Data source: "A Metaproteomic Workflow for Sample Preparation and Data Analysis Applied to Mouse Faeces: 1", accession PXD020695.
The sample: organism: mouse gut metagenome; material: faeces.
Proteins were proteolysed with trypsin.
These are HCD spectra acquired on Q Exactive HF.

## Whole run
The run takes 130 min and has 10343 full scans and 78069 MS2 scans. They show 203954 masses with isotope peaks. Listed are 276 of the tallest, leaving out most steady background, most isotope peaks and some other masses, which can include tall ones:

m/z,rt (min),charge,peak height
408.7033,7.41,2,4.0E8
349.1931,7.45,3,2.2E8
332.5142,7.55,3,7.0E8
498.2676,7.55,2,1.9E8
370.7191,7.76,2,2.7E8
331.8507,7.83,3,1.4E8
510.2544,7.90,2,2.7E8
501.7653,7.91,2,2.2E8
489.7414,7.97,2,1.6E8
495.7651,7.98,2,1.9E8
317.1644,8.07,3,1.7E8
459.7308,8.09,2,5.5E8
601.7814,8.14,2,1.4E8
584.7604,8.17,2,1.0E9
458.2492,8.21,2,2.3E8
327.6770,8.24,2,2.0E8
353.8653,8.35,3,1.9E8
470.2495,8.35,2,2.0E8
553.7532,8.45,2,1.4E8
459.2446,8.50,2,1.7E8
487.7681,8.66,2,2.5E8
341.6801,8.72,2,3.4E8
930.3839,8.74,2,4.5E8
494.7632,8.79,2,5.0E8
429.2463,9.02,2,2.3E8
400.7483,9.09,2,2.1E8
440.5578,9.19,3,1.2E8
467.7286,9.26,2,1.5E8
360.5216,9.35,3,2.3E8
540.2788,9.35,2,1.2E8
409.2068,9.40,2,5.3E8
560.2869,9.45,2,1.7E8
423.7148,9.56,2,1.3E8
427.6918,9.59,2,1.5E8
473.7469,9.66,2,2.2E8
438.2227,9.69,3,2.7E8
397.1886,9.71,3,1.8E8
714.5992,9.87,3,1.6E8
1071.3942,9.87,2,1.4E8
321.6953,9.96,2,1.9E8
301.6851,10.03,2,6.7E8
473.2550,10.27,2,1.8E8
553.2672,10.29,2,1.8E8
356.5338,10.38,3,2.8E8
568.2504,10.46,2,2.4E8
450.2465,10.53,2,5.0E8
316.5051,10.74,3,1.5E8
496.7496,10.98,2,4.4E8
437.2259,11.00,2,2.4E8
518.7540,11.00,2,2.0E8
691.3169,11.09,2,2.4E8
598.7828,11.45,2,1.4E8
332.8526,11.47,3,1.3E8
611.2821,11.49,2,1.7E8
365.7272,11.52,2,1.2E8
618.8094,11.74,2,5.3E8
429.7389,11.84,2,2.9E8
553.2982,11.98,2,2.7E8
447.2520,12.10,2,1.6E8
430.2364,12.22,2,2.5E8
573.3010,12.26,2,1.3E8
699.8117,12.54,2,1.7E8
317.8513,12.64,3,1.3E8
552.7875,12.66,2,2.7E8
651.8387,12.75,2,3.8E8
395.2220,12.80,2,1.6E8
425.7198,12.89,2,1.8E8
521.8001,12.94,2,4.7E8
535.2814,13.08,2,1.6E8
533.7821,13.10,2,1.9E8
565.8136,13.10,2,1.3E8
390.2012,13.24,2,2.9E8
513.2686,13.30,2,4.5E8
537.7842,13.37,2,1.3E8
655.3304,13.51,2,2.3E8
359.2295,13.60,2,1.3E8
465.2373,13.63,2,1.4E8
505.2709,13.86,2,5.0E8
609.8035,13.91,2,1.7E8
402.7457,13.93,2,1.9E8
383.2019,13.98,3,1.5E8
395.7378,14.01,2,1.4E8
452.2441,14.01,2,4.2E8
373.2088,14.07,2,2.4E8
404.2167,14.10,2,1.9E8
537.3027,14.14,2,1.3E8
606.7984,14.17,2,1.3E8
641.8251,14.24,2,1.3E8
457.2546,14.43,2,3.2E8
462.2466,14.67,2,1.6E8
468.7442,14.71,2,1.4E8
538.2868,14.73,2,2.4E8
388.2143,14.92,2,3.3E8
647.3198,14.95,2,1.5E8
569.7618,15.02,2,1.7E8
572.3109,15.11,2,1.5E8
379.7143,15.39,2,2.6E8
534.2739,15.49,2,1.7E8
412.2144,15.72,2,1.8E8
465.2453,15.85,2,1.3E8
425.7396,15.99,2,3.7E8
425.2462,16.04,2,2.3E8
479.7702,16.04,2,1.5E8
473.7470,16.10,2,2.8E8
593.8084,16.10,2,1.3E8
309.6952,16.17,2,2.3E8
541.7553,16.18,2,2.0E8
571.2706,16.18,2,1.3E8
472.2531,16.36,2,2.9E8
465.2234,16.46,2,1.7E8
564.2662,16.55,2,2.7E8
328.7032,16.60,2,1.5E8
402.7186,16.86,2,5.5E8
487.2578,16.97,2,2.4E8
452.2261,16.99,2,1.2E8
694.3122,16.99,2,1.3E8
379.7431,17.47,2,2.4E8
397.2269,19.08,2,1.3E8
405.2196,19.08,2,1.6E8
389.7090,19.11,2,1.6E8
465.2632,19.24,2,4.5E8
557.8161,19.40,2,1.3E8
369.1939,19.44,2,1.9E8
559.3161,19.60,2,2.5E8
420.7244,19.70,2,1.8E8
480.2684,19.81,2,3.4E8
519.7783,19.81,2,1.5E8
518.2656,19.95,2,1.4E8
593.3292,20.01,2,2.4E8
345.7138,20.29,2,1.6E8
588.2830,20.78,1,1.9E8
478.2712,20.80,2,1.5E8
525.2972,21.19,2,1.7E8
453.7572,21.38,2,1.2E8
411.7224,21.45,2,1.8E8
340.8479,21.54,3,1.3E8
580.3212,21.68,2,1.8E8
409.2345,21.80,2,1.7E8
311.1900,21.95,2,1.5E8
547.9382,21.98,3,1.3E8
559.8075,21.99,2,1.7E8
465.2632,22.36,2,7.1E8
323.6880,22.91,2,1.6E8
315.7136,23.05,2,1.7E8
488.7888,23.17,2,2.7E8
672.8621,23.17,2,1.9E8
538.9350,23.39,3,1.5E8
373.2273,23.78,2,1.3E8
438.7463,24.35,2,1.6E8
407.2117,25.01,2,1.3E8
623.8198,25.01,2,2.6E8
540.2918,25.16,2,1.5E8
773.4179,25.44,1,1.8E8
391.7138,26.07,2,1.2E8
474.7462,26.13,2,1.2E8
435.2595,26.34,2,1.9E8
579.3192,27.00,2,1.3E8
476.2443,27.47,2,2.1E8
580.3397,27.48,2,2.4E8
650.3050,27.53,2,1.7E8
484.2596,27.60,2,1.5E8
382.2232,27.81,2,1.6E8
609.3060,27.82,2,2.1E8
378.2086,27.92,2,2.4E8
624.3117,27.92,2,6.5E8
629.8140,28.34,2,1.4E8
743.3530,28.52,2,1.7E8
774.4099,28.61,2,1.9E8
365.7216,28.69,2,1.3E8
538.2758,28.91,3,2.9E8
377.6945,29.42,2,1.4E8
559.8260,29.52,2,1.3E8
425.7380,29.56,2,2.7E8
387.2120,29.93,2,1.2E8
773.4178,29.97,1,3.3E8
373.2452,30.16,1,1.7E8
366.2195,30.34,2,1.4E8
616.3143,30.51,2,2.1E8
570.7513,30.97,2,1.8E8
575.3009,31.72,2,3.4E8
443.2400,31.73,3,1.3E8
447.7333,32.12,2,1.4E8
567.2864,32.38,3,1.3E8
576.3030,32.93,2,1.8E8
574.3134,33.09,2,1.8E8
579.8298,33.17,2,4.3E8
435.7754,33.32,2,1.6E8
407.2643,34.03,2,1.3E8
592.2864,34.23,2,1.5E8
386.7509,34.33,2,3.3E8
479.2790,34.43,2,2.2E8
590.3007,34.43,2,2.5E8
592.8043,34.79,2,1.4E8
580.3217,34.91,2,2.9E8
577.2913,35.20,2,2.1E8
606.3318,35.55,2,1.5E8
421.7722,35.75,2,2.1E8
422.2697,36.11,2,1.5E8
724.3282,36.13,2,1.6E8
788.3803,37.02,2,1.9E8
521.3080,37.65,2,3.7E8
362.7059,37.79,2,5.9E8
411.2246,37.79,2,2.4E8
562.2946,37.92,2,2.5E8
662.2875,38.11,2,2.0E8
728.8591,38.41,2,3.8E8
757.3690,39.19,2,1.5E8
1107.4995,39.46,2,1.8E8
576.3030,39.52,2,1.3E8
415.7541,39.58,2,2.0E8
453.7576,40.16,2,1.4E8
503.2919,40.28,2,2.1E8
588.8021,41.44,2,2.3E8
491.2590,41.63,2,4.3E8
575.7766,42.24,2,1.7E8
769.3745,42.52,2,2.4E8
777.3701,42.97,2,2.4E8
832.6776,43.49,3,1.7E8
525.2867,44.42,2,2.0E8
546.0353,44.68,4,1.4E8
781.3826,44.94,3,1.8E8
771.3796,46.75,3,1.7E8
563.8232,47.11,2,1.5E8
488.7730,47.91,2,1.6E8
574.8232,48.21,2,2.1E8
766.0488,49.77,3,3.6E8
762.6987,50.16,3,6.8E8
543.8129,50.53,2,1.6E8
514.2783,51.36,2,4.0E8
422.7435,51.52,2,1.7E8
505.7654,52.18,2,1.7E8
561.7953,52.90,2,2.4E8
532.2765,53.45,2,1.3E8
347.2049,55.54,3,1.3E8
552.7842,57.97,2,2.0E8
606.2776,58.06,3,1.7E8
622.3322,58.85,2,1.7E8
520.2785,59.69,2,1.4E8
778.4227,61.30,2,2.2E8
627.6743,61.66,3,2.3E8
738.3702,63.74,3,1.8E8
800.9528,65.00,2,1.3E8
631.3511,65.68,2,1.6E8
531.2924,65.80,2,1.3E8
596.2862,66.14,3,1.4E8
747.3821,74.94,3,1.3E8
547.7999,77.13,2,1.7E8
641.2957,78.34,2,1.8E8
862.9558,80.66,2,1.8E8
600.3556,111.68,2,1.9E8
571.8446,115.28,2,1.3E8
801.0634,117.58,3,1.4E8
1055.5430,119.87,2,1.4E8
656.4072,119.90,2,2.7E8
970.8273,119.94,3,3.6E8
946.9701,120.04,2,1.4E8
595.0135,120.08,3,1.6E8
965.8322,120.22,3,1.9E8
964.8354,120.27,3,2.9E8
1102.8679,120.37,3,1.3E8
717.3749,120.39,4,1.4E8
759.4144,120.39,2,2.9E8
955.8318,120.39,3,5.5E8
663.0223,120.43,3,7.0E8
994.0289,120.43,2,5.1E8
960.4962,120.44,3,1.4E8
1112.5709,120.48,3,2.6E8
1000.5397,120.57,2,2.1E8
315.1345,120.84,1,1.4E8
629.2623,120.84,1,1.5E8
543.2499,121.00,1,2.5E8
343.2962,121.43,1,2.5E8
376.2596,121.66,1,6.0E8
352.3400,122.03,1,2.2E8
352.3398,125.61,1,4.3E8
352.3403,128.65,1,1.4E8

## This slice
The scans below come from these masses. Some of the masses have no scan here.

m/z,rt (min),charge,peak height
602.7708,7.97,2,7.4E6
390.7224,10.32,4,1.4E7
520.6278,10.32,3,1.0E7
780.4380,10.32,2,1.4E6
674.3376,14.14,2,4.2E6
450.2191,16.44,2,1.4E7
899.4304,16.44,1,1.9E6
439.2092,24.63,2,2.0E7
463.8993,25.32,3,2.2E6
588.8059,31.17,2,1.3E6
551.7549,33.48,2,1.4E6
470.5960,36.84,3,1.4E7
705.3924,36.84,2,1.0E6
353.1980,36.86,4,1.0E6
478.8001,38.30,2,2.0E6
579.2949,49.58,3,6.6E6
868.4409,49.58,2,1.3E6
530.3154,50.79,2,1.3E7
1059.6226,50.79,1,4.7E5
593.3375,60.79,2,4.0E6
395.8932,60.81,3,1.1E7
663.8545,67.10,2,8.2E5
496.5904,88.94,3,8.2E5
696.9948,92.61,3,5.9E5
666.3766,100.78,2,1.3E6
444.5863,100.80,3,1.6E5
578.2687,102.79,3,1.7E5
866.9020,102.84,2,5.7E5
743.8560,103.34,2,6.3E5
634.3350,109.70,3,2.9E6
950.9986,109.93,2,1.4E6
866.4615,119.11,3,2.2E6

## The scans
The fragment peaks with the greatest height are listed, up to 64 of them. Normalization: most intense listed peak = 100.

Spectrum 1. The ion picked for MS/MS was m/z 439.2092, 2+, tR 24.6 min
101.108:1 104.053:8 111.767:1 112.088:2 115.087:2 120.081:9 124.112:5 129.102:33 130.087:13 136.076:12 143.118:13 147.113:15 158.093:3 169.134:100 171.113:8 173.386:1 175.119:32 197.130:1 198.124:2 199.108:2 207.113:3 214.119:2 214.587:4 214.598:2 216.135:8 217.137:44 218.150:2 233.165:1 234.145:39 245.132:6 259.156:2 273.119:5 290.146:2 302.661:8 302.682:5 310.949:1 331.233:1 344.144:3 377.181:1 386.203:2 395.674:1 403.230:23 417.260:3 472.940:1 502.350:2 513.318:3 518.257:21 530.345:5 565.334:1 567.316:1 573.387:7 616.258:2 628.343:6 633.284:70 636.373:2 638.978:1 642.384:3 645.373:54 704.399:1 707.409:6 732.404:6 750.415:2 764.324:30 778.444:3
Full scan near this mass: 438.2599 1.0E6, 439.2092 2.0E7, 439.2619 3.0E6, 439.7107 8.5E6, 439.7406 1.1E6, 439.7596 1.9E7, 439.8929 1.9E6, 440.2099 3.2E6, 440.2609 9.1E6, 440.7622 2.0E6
Likeliest peptide: LMDDLDR
Confidence in the match: possible, 50%
Runners-up: IMDDLDR (possible, 50%)
Leucine and isoleucine cannot be told apart here.
Peak annotations (best match):
mz,ion
175.119,y1+
290.146,y2+
403.230,y3+
518.257,y4+
633.284,y5+
764.324,y6+
245.132,b2+
158.093,y1-NH3+
273.119,y2-NH3+
386.203,y3-NH3+
616.258,y5-NH3+
217.137,a2+
344.144,internal-DDL
104.053,imm. M
112.088,imm. R-NH3

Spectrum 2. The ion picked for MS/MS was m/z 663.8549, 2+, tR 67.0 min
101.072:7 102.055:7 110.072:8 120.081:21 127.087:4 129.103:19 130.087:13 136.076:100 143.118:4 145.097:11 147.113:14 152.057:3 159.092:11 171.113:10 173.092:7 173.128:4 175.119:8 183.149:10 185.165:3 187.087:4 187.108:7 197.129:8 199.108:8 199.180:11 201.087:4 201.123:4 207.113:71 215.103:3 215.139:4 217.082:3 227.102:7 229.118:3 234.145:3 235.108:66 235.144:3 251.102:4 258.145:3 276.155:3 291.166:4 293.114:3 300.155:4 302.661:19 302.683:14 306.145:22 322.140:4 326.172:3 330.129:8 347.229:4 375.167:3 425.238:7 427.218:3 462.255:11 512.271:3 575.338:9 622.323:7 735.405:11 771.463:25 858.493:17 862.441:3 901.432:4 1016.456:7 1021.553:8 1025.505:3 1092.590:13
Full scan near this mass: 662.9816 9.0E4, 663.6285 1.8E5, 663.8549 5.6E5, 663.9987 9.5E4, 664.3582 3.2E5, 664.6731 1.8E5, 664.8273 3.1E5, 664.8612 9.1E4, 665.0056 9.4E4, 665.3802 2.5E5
Likeliest peptide: AYAYSPVIDLSK
Confidence in the match: confident, 99%
Peak annotations:
mz,ion
147.113,y1+
234.145,y2+
347.229,y3+
462.255,y4+
575.338,y5+
771.463,y7+
858.493,y8+
1021.553,y9+
1092.590,y10+
235.108,b2+
306.145,b3+
129.103,y1-H2O+
130.087,y1-NH3+
207.113,a2+
173.128,internal-LS-CO
197.129,internal-PV
201.123,internal-LS
229.118,internal-ID
251.102,internal-YS
322.140,internal-AYS
425.238,internal-PVID
136.076,imm. Y

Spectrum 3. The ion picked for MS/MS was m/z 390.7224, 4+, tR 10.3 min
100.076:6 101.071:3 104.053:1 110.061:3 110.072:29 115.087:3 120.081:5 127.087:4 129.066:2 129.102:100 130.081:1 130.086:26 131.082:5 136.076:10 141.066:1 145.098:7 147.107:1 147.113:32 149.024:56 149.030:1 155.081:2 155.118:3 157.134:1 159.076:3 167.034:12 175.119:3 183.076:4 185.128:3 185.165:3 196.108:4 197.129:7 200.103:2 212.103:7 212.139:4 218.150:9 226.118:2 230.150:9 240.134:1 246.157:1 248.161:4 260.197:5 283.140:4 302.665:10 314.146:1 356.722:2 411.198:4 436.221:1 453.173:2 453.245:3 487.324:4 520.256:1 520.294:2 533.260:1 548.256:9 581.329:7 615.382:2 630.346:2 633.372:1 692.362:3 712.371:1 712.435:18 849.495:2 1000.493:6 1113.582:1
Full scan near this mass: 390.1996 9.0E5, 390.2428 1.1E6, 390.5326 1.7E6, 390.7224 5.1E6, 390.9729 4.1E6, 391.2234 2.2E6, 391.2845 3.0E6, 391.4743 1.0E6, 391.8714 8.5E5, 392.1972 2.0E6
Likeliest peptide: ATKPNAQHPQGGLIK
Confidence in the match: confident, 99%
Peak annotations:
mz,ion
147.113,y1+
260.197,y2+
487.324,y5+
615.382,y6+
712.435,y7+
356.722,y7++
849.495,y8+
630.346,y12++
129.102,y1-H2O+
130.086,y1-NH3+
155.081,b2-H2O+
145.098,a2+
283.140,internal-PNA
314.146,internal-NAQ
411.198,internal-PNAQ
453.245,internal-PQGGL
548.256,internal-PNAQH
101.071,imm. Q
110.072,imm. H

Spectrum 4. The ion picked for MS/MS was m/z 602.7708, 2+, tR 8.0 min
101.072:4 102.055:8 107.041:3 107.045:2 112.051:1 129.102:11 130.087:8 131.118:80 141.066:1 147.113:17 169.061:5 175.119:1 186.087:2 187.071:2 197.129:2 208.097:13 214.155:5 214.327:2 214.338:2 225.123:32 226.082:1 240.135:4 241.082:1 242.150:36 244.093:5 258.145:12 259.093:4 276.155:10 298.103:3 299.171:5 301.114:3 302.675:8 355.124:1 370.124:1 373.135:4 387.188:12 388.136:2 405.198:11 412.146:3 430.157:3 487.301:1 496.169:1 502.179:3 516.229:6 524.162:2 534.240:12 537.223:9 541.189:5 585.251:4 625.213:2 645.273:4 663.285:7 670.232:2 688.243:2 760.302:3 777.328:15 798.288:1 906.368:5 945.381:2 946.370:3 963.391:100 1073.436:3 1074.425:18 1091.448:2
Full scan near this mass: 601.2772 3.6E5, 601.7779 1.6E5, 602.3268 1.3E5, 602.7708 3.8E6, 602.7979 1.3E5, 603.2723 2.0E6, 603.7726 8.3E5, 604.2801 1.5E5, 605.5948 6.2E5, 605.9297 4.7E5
Likeliest peptide: LQGENEEEEK
Confidence in the match: confident, 99%
Peak annotations:
mz,ion
147.113,y1+
276.155,y2+
405.198,y3+
534.240,y4+
663.285,y5+
777.328,y6+
906.368,y7+
963.391,y8+
1091.448,y9+
242.150,b2+
299.171,b3+
129.102,y1-H2O+
130.087,y1-NH3+
258.145,y2-H2O+
387.188,y3-H2O+
516.229,y4-H2O+
645.273,y5-H2O+
760.302,y6-NH3+
945.381,y8-H2O+
946.370,y8-NH3+
1073.436,y9-H2O+
1074.425,y9-NH3+
537.223,y9-H2O++
225.123,b2-NH3+
214.155,a2+
169.061,internal-GE-H2O
186.087,internal-QG
187.071,internal-GE
226.082,internal-EN-H2O
241.082,internal-EE-H2O
244.093,internal-EN
259.093,internal-EE
301.114,internal-GEN
355.124,internal-ENE-H2O
370.124,internal-EEE-H2O
373.135,internal-ENE
388.136,internal-EEE
430.157,internal-GENE
502.179,internal-ENEE
101.072,imm. Q
102.055,imm. E

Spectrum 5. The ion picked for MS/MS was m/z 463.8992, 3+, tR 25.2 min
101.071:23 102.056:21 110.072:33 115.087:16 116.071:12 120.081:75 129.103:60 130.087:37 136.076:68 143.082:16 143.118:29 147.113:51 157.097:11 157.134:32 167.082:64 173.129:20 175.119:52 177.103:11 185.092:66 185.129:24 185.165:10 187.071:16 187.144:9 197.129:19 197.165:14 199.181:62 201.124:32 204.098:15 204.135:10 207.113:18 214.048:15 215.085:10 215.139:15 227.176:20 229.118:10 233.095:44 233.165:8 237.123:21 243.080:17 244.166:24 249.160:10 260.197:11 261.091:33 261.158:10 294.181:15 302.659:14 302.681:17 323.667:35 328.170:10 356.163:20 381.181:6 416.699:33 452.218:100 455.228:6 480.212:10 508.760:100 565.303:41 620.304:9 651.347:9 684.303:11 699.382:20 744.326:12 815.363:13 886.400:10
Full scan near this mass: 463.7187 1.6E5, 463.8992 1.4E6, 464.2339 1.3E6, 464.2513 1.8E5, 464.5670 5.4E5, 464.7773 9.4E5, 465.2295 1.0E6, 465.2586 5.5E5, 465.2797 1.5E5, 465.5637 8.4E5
Likeliest peptide: EMILAADEEGRR
Confidence in the match: confident, 99%
Peak annotations:
mz,ion
175.119,y1+
323.667,y5++
381.181,y6++
416.699,y7++
452.218,y8++
508.760,y9++
565.303,y10++
261.091,b2+
744.326,y6-NH3+
815.363,y7-NH3+
886.400,y8-NH3+
243.080,b2-H2O+
356.163,b3-H2O+
102.056,a1+
233.095,a2+

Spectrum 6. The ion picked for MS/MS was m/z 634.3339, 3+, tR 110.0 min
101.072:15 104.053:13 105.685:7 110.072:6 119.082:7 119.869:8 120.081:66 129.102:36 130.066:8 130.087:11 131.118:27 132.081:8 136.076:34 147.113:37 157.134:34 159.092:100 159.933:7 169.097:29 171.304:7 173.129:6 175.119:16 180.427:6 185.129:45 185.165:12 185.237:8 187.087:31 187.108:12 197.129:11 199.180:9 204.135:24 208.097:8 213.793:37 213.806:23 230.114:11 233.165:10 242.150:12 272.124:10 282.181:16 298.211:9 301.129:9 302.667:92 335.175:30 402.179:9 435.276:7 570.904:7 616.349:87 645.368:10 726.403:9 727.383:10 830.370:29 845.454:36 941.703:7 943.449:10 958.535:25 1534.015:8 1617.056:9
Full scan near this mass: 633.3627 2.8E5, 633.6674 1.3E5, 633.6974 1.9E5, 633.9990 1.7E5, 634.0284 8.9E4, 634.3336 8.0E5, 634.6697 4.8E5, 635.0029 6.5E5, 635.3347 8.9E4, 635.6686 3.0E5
Likeliest peptide: GGWTDVDVIITQPAIMGK
Confidence in the match: confident, 99%
Peak annotations:
mz,ion
147.113,y1+
204.135,y2+
335.175,y3+
616.349,y6+
845.454,y8+
958.535,y9+
301.129,b3+
402.179,b4+
830.370,b8+
943.449,b9+
129.102,y1-H2O+
130.087,y1-NH3+
187.108,y2-NH3+
727.383,y7-NH3+
282.181,internal-PAI
101.072,imm. Q
104.053,imm. M
159.092,imm. W

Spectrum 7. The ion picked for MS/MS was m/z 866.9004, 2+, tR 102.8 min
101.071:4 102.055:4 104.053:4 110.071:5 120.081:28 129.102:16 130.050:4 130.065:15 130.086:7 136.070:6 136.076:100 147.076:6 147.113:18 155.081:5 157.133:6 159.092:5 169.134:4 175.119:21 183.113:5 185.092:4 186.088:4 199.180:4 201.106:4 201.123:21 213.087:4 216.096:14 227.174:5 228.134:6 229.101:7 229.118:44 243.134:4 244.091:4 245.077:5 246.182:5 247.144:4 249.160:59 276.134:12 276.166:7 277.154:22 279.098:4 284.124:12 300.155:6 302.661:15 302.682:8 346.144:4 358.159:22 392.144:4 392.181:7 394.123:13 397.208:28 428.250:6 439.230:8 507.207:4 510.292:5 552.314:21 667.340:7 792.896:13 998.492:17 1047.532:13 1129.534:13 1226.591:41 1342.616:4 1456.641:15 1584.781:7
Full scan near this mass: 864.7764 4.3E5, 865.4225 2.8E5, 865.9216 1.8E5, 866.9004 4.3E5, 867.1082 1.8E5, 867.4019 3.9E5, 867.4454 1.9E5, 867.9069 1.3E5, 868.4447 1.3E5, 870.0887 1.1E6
Likeliest peptide: IYDDPDM[Oxidation]SLDLYTR
Confidence in the match: probable, 85%
Runners-up: anything else (unlikely, 15%)
Peak annotations:
mz,ion
175.119,y1+
276.166,y2+
439.230,y3+
552.314,y4+
667.340,y5+
277.154,b2+
392.181,b3+
507.207,b4+
249.160,a2+
183.113,internal-SL-H2O
185.092,internal-DP-CO
201.123,internal-SL
213.087,internal-DP
229.118,internal-LD
279.098,internal-YD
394.123,internal-YDD
104.053,imm. M
136.076,imm. Y

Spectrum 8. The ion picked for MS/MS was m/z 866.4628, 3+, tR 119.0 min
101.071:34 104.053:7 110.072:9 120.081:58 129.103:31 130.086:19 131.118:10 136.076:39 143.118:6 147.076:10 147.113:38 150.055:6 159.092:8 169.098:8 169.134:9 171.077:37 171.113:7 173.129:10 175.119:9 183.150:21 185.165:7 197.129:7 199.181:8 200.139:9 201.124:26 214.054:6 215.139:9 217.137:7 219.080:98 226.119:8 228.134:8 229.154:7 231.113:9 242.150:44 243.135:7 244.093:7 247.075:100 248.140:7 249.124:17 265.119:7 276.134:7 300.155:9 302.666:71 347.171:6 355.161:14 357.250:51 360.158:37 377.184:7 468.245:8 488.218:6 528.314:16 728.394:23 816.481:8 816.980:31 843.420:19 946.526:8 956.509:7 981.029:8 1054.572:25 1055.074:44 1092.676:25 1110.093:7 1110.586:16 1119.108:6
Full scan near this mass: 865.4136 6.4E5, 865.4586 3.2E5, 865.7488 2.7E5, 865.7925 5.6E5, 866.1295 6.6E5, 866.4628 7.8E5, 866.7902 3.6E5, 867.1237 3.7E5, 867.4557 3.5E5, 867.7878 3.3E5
Likeliest peptide: DMLQFAEEPRPIVILDAEGNPLK isolated at M+2
Confidence in the match: confident, 99%
Peak annotations:
mz,ion
147.113,y1+
357.250,y3+
528.314,y5+
728.394,y7+
843.420,y8+
956.509,y9+
816.481,y15++
1054.572,y19++
247.075,b2+
360.158,b3+
488.218,b4+
129.103,y1-H2O+
130.086,y1-NH3+
1110.093,y20-NH3++
219.080,a2+
242.150,internal-LQ
248.140,internal-QF-CO
276.134,internal-QF
300.155,internal-LDA
347.171,internal-QFA
101.071,imm. Q
104.053,imm. M
120.081,imm. F
816.980,y15++ isotope
1055.074,y19++ isotope
1110.586,y20-NH3++ isotope

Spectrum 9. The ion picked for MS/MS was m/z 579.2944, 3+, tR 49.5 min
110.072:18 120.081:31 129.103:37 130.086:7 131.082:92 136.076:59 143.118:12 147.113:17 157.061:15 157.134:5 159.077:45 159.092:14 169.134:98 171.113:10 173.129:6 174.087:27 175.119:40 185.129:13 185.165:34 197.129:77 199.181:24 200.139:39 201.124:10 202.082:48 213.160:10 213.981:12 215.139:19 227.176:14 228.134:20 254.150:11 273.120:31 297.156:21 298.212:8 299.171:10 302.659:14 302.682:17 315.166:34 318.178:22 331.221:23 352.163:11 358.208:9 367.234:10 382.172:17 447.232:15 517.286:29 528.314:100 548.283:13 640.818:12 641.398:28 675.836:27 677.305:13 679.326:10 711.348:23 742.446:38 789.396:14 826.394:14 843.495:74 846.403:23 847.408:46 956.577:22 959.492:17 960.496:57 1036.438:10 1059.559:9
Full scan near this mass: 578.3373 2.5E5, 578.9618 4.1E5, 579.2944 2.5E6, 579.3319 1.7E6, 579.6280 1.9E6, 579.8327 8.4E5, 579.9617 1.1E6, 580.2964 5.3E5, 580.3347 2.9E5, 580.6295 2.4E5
Likeliest peptide: SANIALIEYEDGERR
Confidence in the match: probable, 90%
Peak annotations:
mz,ion
175.119,y1+
331.221,y2+
517.286,y4+
675.836,y11++
789.396,y13++
159.077,b2+
273.120,b3+
1036.438,y8-NH3+
131.082,a2+
298.212,internal-IAL
299.171,internal-ANI
136.076,imm. Y

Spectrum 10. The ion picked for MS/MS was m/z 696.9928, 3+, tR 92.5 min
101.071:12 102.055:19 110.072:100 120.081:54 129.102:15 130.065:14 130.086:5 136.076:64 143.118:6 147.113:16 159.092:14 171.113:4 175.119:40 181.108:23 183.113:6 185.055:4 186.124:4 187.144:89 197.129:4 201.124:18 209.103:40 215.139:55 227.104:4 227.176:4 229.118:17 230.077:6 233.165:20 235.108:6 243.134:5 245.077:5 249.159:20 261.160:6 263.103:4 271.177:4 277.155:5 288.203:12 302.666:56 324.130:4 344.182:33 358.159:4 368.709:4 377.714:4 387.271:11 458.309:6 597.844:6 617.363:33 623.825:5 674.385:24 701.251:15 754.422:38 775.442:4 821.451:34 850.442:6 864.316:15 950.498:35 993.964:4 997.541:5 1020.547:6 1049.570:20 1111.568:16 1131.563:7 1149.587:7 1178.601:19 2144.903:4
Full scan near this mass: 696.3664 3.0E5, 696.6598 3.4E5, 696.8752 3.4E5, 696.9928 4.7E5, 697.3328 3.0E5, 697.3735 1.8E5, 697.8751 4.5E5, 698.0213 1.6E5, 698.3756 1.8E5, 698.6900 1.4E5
Likeliest peptide: HADFDDYLDELHTEVIR isolated at M+1
Confidence in the match: confident, 99%
Peak annotations:
mz,ion
175.119,y1+
288.203,y2+
387.271,y3+
617.363,y5+
754.422,y6+
377.714,y6++
1111.568,y9+
209.103,b2+
324.130,b3+
701.251,b6+
864.316,b7+
271.177,y2-NH3+
368.709,y6-H2O++
181.108,a2+
201.124,internal-LD-CO
215.139,internal-EL-CO
229.118,internal-LD
235.108,internal-DF-CO
243.134,internal-EL
245.077,internal-DE
249.159,internal-YL-CO
263.103,internal-DF
277.155,internal-YL
358.159,internal-LDE
102.055,imm. E
110.072,imm. H
120.081,imm. F
136.076,imm. Y

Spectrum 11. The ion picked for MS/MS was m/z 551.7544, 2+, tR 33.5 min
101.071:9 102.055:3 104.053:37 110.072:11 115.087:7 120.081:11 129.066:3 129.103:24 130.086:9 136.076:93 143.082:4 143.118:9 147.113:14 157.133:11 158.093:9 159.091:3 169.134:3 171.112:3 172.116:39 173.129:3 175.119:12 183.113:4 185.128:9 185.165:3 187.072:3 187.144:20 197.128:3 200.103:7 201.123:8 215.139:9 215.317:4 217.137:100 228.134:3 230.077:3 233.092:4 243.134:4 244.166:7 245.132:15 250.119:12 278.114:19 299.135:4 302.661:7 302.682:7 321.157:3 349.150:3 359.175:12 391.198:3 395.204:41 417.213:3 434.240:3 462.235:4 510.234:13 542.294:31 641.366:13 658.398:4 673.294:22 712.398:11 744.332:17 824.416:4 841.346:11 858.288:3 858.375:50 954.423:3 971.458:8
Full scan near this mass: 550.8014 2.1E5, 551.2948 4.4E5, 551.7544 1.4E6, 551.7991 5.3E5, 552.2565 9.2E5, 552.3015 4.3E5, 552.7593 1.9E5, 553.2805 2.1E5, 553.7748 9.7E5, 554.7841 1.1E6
Likeliest peptide: MLNAYDYGR
Confidence in the match: confident, 99%
Peak annotations:
mz,ion
175.119,y1+
395.204,y3+
510.234,y4+
673.294,y5+
744.332,y6+
858.375,y7+
971.458,y8+
245.132,b2+
359.175,b3+
158.093,y1-NH3+
841.346,y7-NH3+
954.423,y8-NH3+
217.137,a2+
228.134,internal-LN
349.150,internal-NAY
462.235,internal-LNAY
104.053,imm. M
136.076,imm. Y

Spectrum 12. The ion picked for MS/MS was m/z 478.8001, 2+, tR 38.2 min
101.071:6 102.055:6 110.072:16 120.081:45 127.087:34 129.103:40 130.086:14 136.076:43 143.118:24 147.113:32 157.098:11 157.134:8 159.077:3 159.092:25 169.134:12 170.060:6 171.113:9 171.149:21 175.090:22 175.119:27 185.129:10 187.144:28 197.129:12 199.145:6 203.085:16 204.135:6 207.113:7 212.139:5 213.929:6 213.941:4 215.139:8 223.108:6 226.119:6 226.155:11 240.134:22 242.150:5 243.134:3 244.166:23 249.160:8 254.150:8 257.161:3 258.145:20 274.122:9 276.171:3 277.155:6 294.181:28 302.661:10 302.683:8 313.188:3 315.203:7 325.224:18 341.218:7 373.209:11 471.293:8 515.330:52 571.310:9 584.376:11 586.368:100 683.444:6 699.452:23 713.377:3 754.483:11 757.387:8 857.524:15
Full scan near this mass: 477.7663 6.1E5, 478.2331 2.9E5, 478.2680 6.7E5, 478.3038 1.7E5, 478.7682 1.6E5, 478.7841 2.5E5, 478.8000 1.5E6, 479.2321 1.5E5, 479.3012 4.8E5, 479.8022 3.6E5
Likeliest peptide: VGTIAGAIVR
Confidence in the match: confident, 99%
Peak annotations:
mz,ion
175.119,y1+
515.330,y5+
586.368,y6+
699.452,y7+
857.524,y9+
157.098,b2+
258.145,b3+
257.161,y2-NH3+
240.134,b3-H2O+
129.103,a2+
242.150,internal-IAG
313.188,internal-IAGA
341.218,internal-GAIV

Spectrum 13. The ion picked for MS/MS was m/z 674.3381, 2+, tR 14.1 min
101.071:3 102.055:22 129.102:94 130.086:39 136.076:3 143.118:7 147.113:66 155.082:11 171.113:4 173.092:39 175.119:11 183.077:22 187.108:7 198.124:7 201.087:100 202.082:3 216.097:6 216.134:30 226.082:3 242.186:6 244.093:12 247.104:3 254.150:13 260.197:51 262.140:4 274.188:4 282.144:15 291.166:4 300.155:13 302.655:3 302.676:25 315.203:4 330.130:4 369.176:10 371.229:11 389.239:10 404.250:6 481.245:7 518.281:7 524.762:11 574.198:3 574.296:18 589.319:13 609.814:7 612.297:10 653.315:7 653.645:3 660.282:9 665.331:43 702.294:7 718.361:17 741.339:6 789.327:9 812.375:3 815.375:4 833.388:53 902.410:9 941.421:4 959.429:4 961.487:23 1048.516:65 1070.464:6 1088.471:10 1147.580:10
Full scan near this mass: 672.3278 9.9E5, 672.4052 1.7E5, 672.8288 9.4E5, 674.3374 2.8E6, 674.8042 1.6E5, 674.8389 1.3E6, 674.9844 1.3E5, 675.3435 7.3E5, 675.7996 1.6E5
Likeliest peptide: E[Methyl]GVSKDEAEELK
Confidence in the match: likely, 65%
Runners-up: anything else (unlikely, 35%)
Peak annotations:
mz,ion
147.113,y1+
260.197,y2+
389.239,y3+
518.281,y4+
589.319,y5+
718.361,y6+
833.388,y7+
961.487,y8+
481.245,y8++
1048.516,y9+
524.762,y9++
1147.580,y10+
574.296,y10++
201.087,b2+
300.155,b3+
959.429,b9+
1088.471,b10+
129.102,y1-H2O+
130.086,y1-NH3+
242.186,y2-H2O+
371.229,y3-H2O+
815.375,y7-H2O+
183.077,b2-H2O+
282.144,b3-H2O+
369.176,b4-H2O+
612.297,b6-H2O+
741.339,b7-H2O+
812.375,b8-H2O+
941.421,b9-H2O+
1070.464,b10-H2O+
173.092,a2+
665.331,precursor-H2O++
187.108,internal-VS
198.124,internal-SK-H2O
216.134,internal-SK
315.203,internal-VSK
330.130,internal-EAE
102.055,imm. E

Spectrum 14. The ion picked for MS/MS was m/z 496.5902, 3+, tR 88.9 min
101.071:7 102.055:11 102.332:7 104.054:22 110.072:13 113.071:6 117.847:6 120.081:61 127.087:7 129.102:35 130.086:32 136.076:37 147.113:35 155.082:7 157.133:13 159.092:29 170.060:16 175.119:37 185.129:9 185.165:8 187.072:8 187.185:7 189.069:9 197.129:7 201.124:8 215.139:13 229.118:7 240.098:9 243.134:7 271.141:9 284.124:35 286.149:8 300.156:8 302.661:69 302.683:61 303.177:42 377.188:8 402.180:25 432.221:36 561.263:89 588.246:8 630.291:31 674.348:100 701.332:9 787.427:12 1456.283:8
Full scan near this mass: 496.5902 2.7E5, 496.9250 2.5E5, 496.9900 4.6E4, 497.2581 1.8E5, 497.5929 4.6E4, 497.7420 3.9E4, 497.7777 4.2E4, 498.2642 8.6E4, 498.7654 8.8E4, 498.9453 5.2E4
Likeliest peptide: MGAAAIDALLEEQR
Confidence in the match: confident, 99%
Peak annotations:
mz,ion
175.119,y1+
303.177,y2+
432.221,y3+
561.263,y4+
674.348,y5+
787.427,y6+
189.069,b2+
402.180,b5+
630.291,b7+
701.332,b8+
286.149,y2-NH3+
157.133,internal-AI-CO
185.129,internal-AI
187.072,internal-DA
201.124,internal-ID-CO
215.139,internal-LE-CO
229.118,internal-ID
243.134,internal-LE
271.141,internal-GAAA
300.156,internal-AID
101.071,imm. Q
102.055,imm. E
104.054,imm. M

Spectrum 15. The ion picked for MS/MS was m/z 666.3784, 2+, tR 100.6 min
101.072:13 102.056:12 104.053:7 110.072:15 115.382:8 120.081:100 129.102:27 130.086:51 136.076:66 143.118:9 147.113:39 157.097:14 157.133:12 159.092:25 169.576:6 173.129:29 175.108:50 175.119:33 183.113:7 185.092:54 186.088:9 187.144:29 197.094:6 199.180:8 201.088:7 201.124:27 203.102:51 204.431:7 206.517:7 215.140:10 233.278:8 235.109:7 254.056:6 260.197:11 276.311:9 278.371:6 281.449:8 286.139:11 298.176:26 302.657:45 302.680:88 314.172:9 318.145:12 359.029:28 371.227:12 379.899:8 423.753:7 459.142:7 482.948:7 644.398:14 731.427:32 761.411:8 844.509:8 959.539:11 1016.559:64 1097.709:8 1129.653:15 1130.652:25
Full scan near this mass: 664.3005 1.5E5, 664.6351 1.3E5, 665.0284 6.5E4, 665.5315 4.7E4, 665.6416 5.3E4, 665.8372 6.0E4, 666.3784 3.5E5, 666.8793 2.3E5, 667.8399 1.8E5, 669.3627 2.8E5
Likeliest peptide: TTLGDLSALAELK
Confidence in the match: confident, 99%
Peak annotations:
mz,ion
147.113,y1+
260.197,y2+
644.398,y6+
731.427,y7+
844.509,y8+
959.539,y9+
1016.559,y10+
1129.653,y11+
203.102,b2+
129.102,y1-H2O+
130.086,y1-NH3+
371.227,y3-H2O+
185.092,b2-H2O+
298.176,b3-H2O+
175.108,a2+
286.139,internal-LGD
314.172,internal-LAE
102.056,imm. E

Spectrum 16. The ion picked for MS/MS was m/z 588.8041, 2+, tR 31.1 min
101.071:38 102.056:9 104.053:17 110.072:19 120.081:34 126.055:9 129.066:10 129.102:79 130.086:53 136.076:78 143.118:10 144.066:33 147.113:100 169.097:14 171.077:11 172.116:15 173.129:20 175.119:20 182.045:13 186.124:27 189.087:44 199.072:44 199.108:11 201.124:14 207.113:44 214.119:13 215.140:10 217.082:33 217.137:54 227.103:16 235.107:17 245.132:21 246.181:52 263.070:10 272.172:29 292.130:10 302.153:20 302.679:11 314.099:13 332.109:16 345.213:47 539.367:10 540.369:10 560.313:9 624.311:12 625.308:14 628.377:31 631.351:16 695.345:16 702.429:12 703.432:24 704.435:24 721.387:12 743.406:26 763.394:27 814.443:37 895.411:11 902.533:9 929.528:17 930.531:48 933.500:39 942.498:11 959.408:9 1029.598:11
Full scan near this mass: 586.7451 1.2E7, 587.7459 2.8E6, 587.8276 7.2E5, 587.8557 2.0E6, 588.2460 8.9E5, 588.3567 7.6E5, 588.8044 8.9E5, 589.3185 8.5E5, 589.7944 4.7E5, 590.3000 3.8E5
Likeliest peptide: AYQADGSLVPR
Confidence in the match: probable, 90%
Peak annotations:
mz,ion
175.119,y1+
272.172,y2+
628.377,y6+
743.406,y7+
814.443,y8+
942.498,y9+
235.107,b2+
207.113,a2+
101.071,imm. Q
136.076,imm. Y

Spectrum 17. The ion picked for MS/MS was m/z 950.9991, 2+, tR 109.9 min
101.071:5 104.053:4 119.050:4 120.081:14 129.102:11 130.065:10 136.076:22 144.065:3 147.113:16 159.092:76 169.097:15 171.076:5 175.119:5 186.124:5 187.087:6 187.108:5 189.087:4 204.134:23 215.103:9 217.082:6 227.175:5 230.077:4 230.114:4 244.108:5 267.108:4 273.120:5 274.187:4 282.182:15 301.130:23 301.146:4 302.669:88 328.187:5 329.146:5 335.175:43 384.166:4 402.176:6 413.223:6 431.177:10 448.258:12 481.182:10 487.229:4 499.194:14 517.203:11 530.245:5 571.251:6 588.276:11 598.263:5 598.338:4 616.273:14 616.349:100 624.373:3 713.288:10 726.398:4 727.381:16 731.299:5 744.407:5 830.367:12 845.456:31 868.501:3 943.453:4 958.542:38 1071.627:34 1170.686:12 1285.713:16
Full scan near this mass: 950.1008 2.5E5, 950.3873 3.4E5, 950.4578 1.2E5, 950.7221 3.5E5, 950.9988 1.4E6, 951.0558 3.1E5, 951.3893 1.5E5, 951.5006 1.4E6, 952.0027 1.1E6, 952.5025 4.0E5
Same neutral mass as scan 6, at another charge and at about the same time. Recurring here: that scan's b8+, b9+, y1+, y2+, y3+, y6+, y8+ and y9+.
Likeliest peptide: GGWTDVDVIITQPAIMGK
Confidence in the match: confident, 99%
Peak annotations:
mz,ion
147.113,y1+
204.134,y2+
335.175,y3+
448.258,y4+
616.349,y6+
744.407,y7+
845.456,y8+
958.542,y9+
1071.627,y10+
1170.686,y11+
1285.713,y12+
301.130,b3+
402.176,b4+
517.203,b5+
616.273,b6+
731.299,b7+
830.367,b8+
943.453,b9+
129.102,y1-H2O+
186.124,y2-H2O+
187.108,y2-NH3+
727.381,y7-NH3+
384.166,b4-H2O+
499.194,b5-H2O+
598.263,b6-H2O+
713.288,b7-H2O+
588.276,a6+
169.097,internal-PA
189.087,internal-TD-CO
215.103,internal-DV
217.082,internal-TD
227.175,internal-II
230.114,internal-TQ
244.108,internal-GW
282.182,internal-PAI
328.187,internal-DVI
413.223,internal-PAIM
431.177,internal-TDVD
101.071,imm. Q
104.053,imm. M
159.092,imm. W

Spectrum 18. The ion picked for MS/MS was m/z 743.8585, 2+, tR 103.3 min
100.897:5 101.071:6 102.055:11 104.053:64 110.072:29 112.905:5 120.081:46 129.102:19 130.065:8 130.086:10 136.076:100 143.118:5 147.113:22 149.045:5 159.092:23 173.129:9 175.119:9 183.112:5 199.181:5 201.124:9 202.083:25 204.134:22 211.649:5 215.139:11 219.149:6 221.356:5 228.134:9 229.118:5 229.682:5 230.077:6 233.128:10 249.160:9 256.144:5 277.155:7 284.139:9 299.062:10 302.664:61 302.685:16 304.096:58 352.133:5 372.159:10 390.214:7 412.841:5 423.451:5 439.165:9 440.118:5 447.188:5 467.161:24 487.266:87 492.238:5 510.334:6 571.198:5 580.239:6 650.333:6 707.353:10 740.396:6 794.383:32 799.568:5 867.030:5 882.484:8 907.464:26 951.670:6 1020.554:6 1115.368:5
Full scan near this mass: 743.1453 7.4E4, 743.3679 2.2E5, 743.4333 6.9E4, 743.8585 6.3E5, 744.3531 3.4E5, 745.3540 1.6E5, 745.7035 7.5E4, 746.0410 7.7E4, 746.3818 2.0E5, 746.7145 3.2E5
Likeliest peptide: DGMYLISGYPWGK
Confidence in the match: confident, 99%
Peak annotations:
mz,ion
147.113,y1+
204.134,y2+
390.214,y3+
487.266,y4+
650.333,y5+
707.353,y6+
794.383,y7+
907.464,y8+
1020.554,y9+
304.096,b3+
467.161,b4+
580.239,b5+
129.102,y1-H2O+
130.086,y1-NH3+
439.165,a4+
173.129,internal-IS-CO
183.112,internal-IS-H2O
201.124,internal-IS
249.160,internal-YL-CO
256.144,internal-PW-CO
277.155,internal-YL
284.139,internal-PW
352.133,internal-GMY
104.053,imm. M
136.076,imm. Y
159.092,imm. W

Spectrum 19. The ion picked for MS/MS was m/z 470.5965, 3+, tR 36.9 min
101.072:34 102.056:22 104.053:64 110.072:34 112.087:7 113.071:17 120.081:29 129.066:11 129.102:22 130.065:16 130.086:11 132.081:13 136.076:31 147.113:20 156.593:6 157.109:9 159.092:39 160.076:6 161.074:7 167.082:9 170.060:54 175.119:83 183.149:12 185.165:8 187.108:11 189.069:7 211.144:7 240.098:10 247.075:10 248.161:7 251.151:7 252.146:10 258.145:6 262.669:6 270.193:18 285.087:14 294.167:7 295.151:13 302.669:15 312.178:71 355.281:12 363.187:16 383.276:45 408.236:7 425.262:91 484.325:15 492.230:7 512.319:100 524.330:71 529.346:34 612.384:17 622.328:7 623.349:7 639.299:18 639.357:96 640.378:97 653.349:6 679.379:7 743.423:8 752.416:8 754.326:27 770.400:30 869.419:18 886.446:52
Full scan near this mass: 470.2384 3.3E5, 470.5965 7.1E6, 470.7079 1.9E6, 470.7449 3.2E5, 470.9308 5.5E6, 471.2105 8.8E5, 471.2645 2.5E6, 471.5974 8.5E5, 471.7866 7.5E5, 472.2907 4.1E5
Likeliest peptide: RILEQMDVIHR
Confidence in the match: confident, 99%
Peak annotations:
mz,ion
175.119,y1+
312.178,y2+
156.593,y2++
425.262,y3+
524.330,y4+
262.669,y4++
639.357,y5+
770.400,y6+
270.193,b2+
383.276,b3+
512.319,b4+
640.378,b5+
886.446,b7+
157.109,y1-H2O+
294.167,y2-H2O+
295.151,y2-NH3+
408.236,y3-NH3+
622.328,y5-NH3+
623.349,b5-NH3+
869.419,b7-NH3+
355.281,a3+
484.325,a4+
612.384,a5+
247.075,internal-MD
251.151,internal-IH
101.072,imm. Q
102.056,imm. E
104.053,imm. M
110.072,imm. H
112.087,imm. R-NH3

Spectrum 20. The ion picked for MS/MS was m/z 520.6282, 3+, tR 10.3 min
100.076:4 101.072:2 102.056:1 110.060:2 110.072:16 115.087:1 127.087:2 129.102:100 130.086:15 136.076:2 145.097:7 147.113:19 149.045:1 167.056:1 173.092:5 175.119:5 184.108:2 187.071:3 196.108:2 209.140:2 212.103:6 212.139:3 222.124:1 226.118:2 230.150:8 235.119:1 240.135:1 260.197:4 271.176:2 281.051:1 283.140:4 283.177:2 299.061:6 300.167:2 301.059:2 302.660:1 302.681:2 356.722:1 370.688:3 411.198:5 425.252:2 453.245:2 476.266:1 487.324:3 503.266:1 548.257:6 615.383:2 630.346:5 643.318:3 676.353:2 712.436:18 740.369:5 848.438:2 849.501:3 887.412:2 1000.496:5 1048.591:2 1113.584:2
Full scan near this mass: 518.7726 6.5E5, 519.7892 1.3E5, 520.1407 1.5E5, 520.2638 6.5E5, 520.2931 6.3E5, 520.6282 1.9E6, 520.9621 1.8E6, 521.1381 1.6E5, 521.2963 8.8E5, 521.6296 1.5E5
Same neutral mass as scan 3, at another charge and at about the same time. Recurring here: that scan's y1+, y2+, y5+, y6+, y7+, y7++, y8+ and y12++.
Likeliest peptide: ATKPNAQHPQGGLIK
Confidence in the match: confident, 99%
Peak annotations:
mz,ion
147.113,y1+
260.197,y2+
487.324,y5+
615.383,y6+
712.436,y7+
356.722,y7++
849.501,y8+
425.252,y8++
1048.591,y10+
630.346,y12++
173.092,b2+
848.438,b8+
129.102,y1-H2O+
130.086,y1-NH3+
283.177,b3-H2O+
145.097,a2+
283.140,internal-PNA
411.198,internal-PNAQ
453.245,internal-PQGGL
548.257,internal-PNAQH
101.072,imm. Q
110.072,imm. H

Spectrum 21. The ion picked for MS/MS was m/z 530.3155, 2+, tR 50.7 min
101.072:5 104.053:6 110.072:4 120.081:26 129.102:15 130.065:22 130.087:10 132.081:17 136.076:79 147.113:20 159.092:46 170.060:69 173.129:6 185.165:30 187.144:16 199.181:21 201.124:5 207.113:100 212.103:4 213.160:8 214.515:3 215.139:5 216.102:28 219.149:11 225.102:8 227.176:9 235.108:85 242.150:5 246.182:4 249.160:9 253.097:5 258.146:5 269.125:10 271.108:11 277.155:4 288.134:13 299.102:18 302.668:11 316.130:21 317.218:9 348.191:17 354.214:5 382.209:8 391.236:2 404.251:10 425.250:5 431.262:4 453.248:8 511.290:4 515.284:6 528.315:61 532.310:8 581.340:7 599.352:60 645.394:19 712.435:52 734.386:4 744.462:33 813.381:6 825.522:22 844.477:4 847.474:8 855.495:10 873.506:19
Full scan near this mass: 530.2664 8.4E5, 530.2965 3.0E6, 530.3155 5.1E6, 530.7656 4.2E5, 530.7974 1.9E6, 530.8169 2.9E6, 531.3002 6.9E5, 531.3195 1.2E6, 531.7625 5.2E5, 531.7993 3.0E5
Likeliest peptide: AYIIAPNGLK
Confidence in the match: confident, 99%
Peak annotations:
mz,ion
147.113,y1+
317.218,y3+
431.262,y4+
528.315,y5+
599.352,y6+
712.435,y7+
825.522,y8+
235.108,b2+
348.191,b3+
532.310,b5+
129.102,y1-H2O+
130.087,y1-NH3+
511.290,y5-NH3+
207.113,a2+
199.181,internal-II-CO
212.103,internal-PN
227.176,internal-II
249.160,internal-YI-CO
269.125,internal-PNG
277.155,internal-YI
382.209,internal-PNGL
136.076,imm. Y

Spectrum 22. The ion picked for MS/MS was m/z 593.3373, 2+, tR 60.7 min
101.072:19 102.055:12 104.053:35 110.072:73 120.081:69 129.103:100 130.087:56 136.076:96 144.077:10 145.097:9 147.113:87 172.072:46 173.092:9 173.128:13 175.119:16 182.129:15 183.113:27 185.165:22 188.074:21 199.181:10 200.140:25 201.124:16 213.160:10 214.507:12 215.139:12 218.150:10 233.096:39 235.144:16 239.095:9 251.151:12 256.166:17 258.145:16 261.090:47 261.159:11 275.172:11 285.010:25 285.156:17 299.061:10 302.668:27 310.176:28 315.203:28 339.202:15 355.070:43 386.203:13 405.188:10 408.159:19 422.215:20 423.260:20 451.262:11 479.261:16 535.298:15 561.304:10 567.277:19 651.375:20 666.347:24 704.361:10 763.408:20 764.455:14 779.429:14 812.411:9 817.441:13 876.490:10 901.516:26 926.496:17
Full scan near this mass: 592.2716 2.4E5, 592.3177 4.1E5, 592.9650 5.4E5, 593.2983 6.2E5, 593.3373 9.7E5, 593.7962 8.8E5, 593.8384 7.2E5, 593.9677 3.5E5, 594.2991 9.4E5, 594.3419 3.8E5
Likeliest peptide: NGIHIIDLYK
Confidence in the match: confident, 99%
Peak annotations:
mz,ion
147.113,y1+
310.176,y2+
423.260,y3+
651.375,y5+
764.455,y6+
901.516,y7+
451.262,y7++
172.072,b2+
285.156,b3+
422.215,b4+
535.298,b5+
763.408,b7+
876.490,b8+
129.103,y1-H2O+
130.087,y1-NH3+
405.188,b4-NH3+
144.077,a2+
479.261,internal-HIID
110.072,imm. H
136.076,imm. Y

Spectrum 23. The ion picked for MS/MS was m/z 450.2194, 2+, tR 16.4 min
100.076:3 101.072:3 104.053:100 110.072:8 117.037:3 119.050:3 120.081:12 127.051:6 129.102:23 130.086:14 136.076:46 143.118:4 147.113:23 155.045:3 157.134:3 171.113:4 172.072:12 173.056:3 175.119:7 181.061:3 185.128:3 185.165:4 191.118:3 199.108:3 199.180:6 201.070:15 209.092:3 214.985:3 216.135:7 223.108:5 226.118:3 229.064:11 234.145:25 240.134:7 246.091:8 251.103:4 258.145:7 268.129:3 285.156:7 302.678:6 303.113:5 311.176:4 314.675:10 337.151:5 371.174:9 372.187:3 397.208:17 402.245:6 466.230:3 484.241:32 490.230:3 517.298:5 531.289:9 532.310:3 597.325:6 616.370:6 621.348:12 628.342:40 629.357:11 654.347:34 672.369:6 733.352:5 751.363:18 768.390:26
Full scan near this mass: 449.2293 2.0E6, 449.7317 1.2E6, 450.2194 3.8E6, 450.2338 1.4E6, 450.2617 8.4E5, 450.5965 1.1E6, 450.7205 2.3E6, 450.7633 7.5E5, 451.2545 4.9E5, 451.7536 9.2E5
Likeliest peptide: MNGLSYSK
Confidence in the match: confident, 98%
Peak annotations:
mz,ion
147.113,y1+
234.145,y2+
397.208,y3+
484.241,y4+
597.325,y5+
654.347,y6+
768.390,y7+
246.091,b2+
303.113,b3+
129.102,y1-H2O+
130.086,y1-NH3+
216.135,y2-H2O+
466.230,y4-H2O+
751.363,y7-NH3+
229.064,b2-NH3+
143.118,internal-GL-CO
171.113,internal-GL
172.072,internal-NG
223.108,internal-SY-CO
240.134,internal-GLS-H2O
251.103,internal-SY
258.145,internal-GLS
285.156,internal-NGL
372.187,internal-NGLS
104.053,imm. M
136.076,imm. Y

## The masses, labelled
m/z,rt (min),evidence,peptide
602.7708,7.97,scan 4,LQGENEEEEK
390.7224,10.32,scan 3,ATKPNAQHPQGGLIK
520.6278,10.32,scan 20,ATKPNAQHPQGGLIK
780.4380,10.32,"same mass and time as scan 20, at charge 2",ATKPNAQHPQGGLIK
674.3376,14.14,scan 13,E[Methyl]GVSKDEAEELK (uncertain)
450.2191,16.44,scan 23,MNGLSYSK
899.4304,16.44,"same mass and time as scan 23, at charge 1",MNGLSYSK
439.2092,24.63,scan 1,LMDDLDR (I or L uncertain)
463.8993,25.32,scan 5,EMILAADEEGRR
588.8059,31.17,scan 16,AYQADGSLVPR
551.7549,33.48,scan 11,MLNAYDYGR
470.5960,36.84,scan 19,RILEQMDVIHR
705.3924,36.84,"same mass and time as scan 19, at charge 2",RILEQMDVIHR
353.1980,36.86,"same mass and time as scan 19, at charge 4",RILEQMDVIHR
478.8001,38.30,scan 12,VGTIAGAIVR
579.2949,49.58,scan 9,SANIALIEYEDGERR
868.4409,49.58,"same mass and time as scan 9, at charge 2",SANIALIEYEDGERR
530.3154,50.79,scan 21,AYIIAPNGLK
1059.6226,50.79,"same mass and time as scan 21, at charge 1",AYIIAPNGLK
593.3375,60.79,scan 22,NGIHIIDLYK
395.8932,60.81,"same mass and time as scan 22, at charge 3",NGIHIIDLYK
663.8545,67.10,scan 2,AYAYSPVIDLSK
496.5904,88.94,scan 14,MGAAAIDALLEEQR
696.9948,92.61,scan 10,HADFDDYLDELHTEVIR isolated at M+1
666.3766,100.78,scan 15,TTLGDLSALAELK
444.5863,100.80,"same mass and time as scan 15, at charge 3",TTLGDLSALAELK
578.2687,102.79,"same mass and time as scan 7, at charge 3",IYDDPDM[Oxidation]SLDLYTR
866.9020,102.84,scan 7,IYDDPDM[Oxidation]SLDLYTR
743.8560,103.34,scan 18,DGMYLISGYPWGK
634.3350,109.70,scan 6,GGWTDVDVIITQPAIMGK
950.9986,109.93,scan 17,GGWTDVDVIITQPAIMGK
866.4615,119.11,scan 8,DMLQFAEEPRPIVILDAEGNPLK isolated at M+2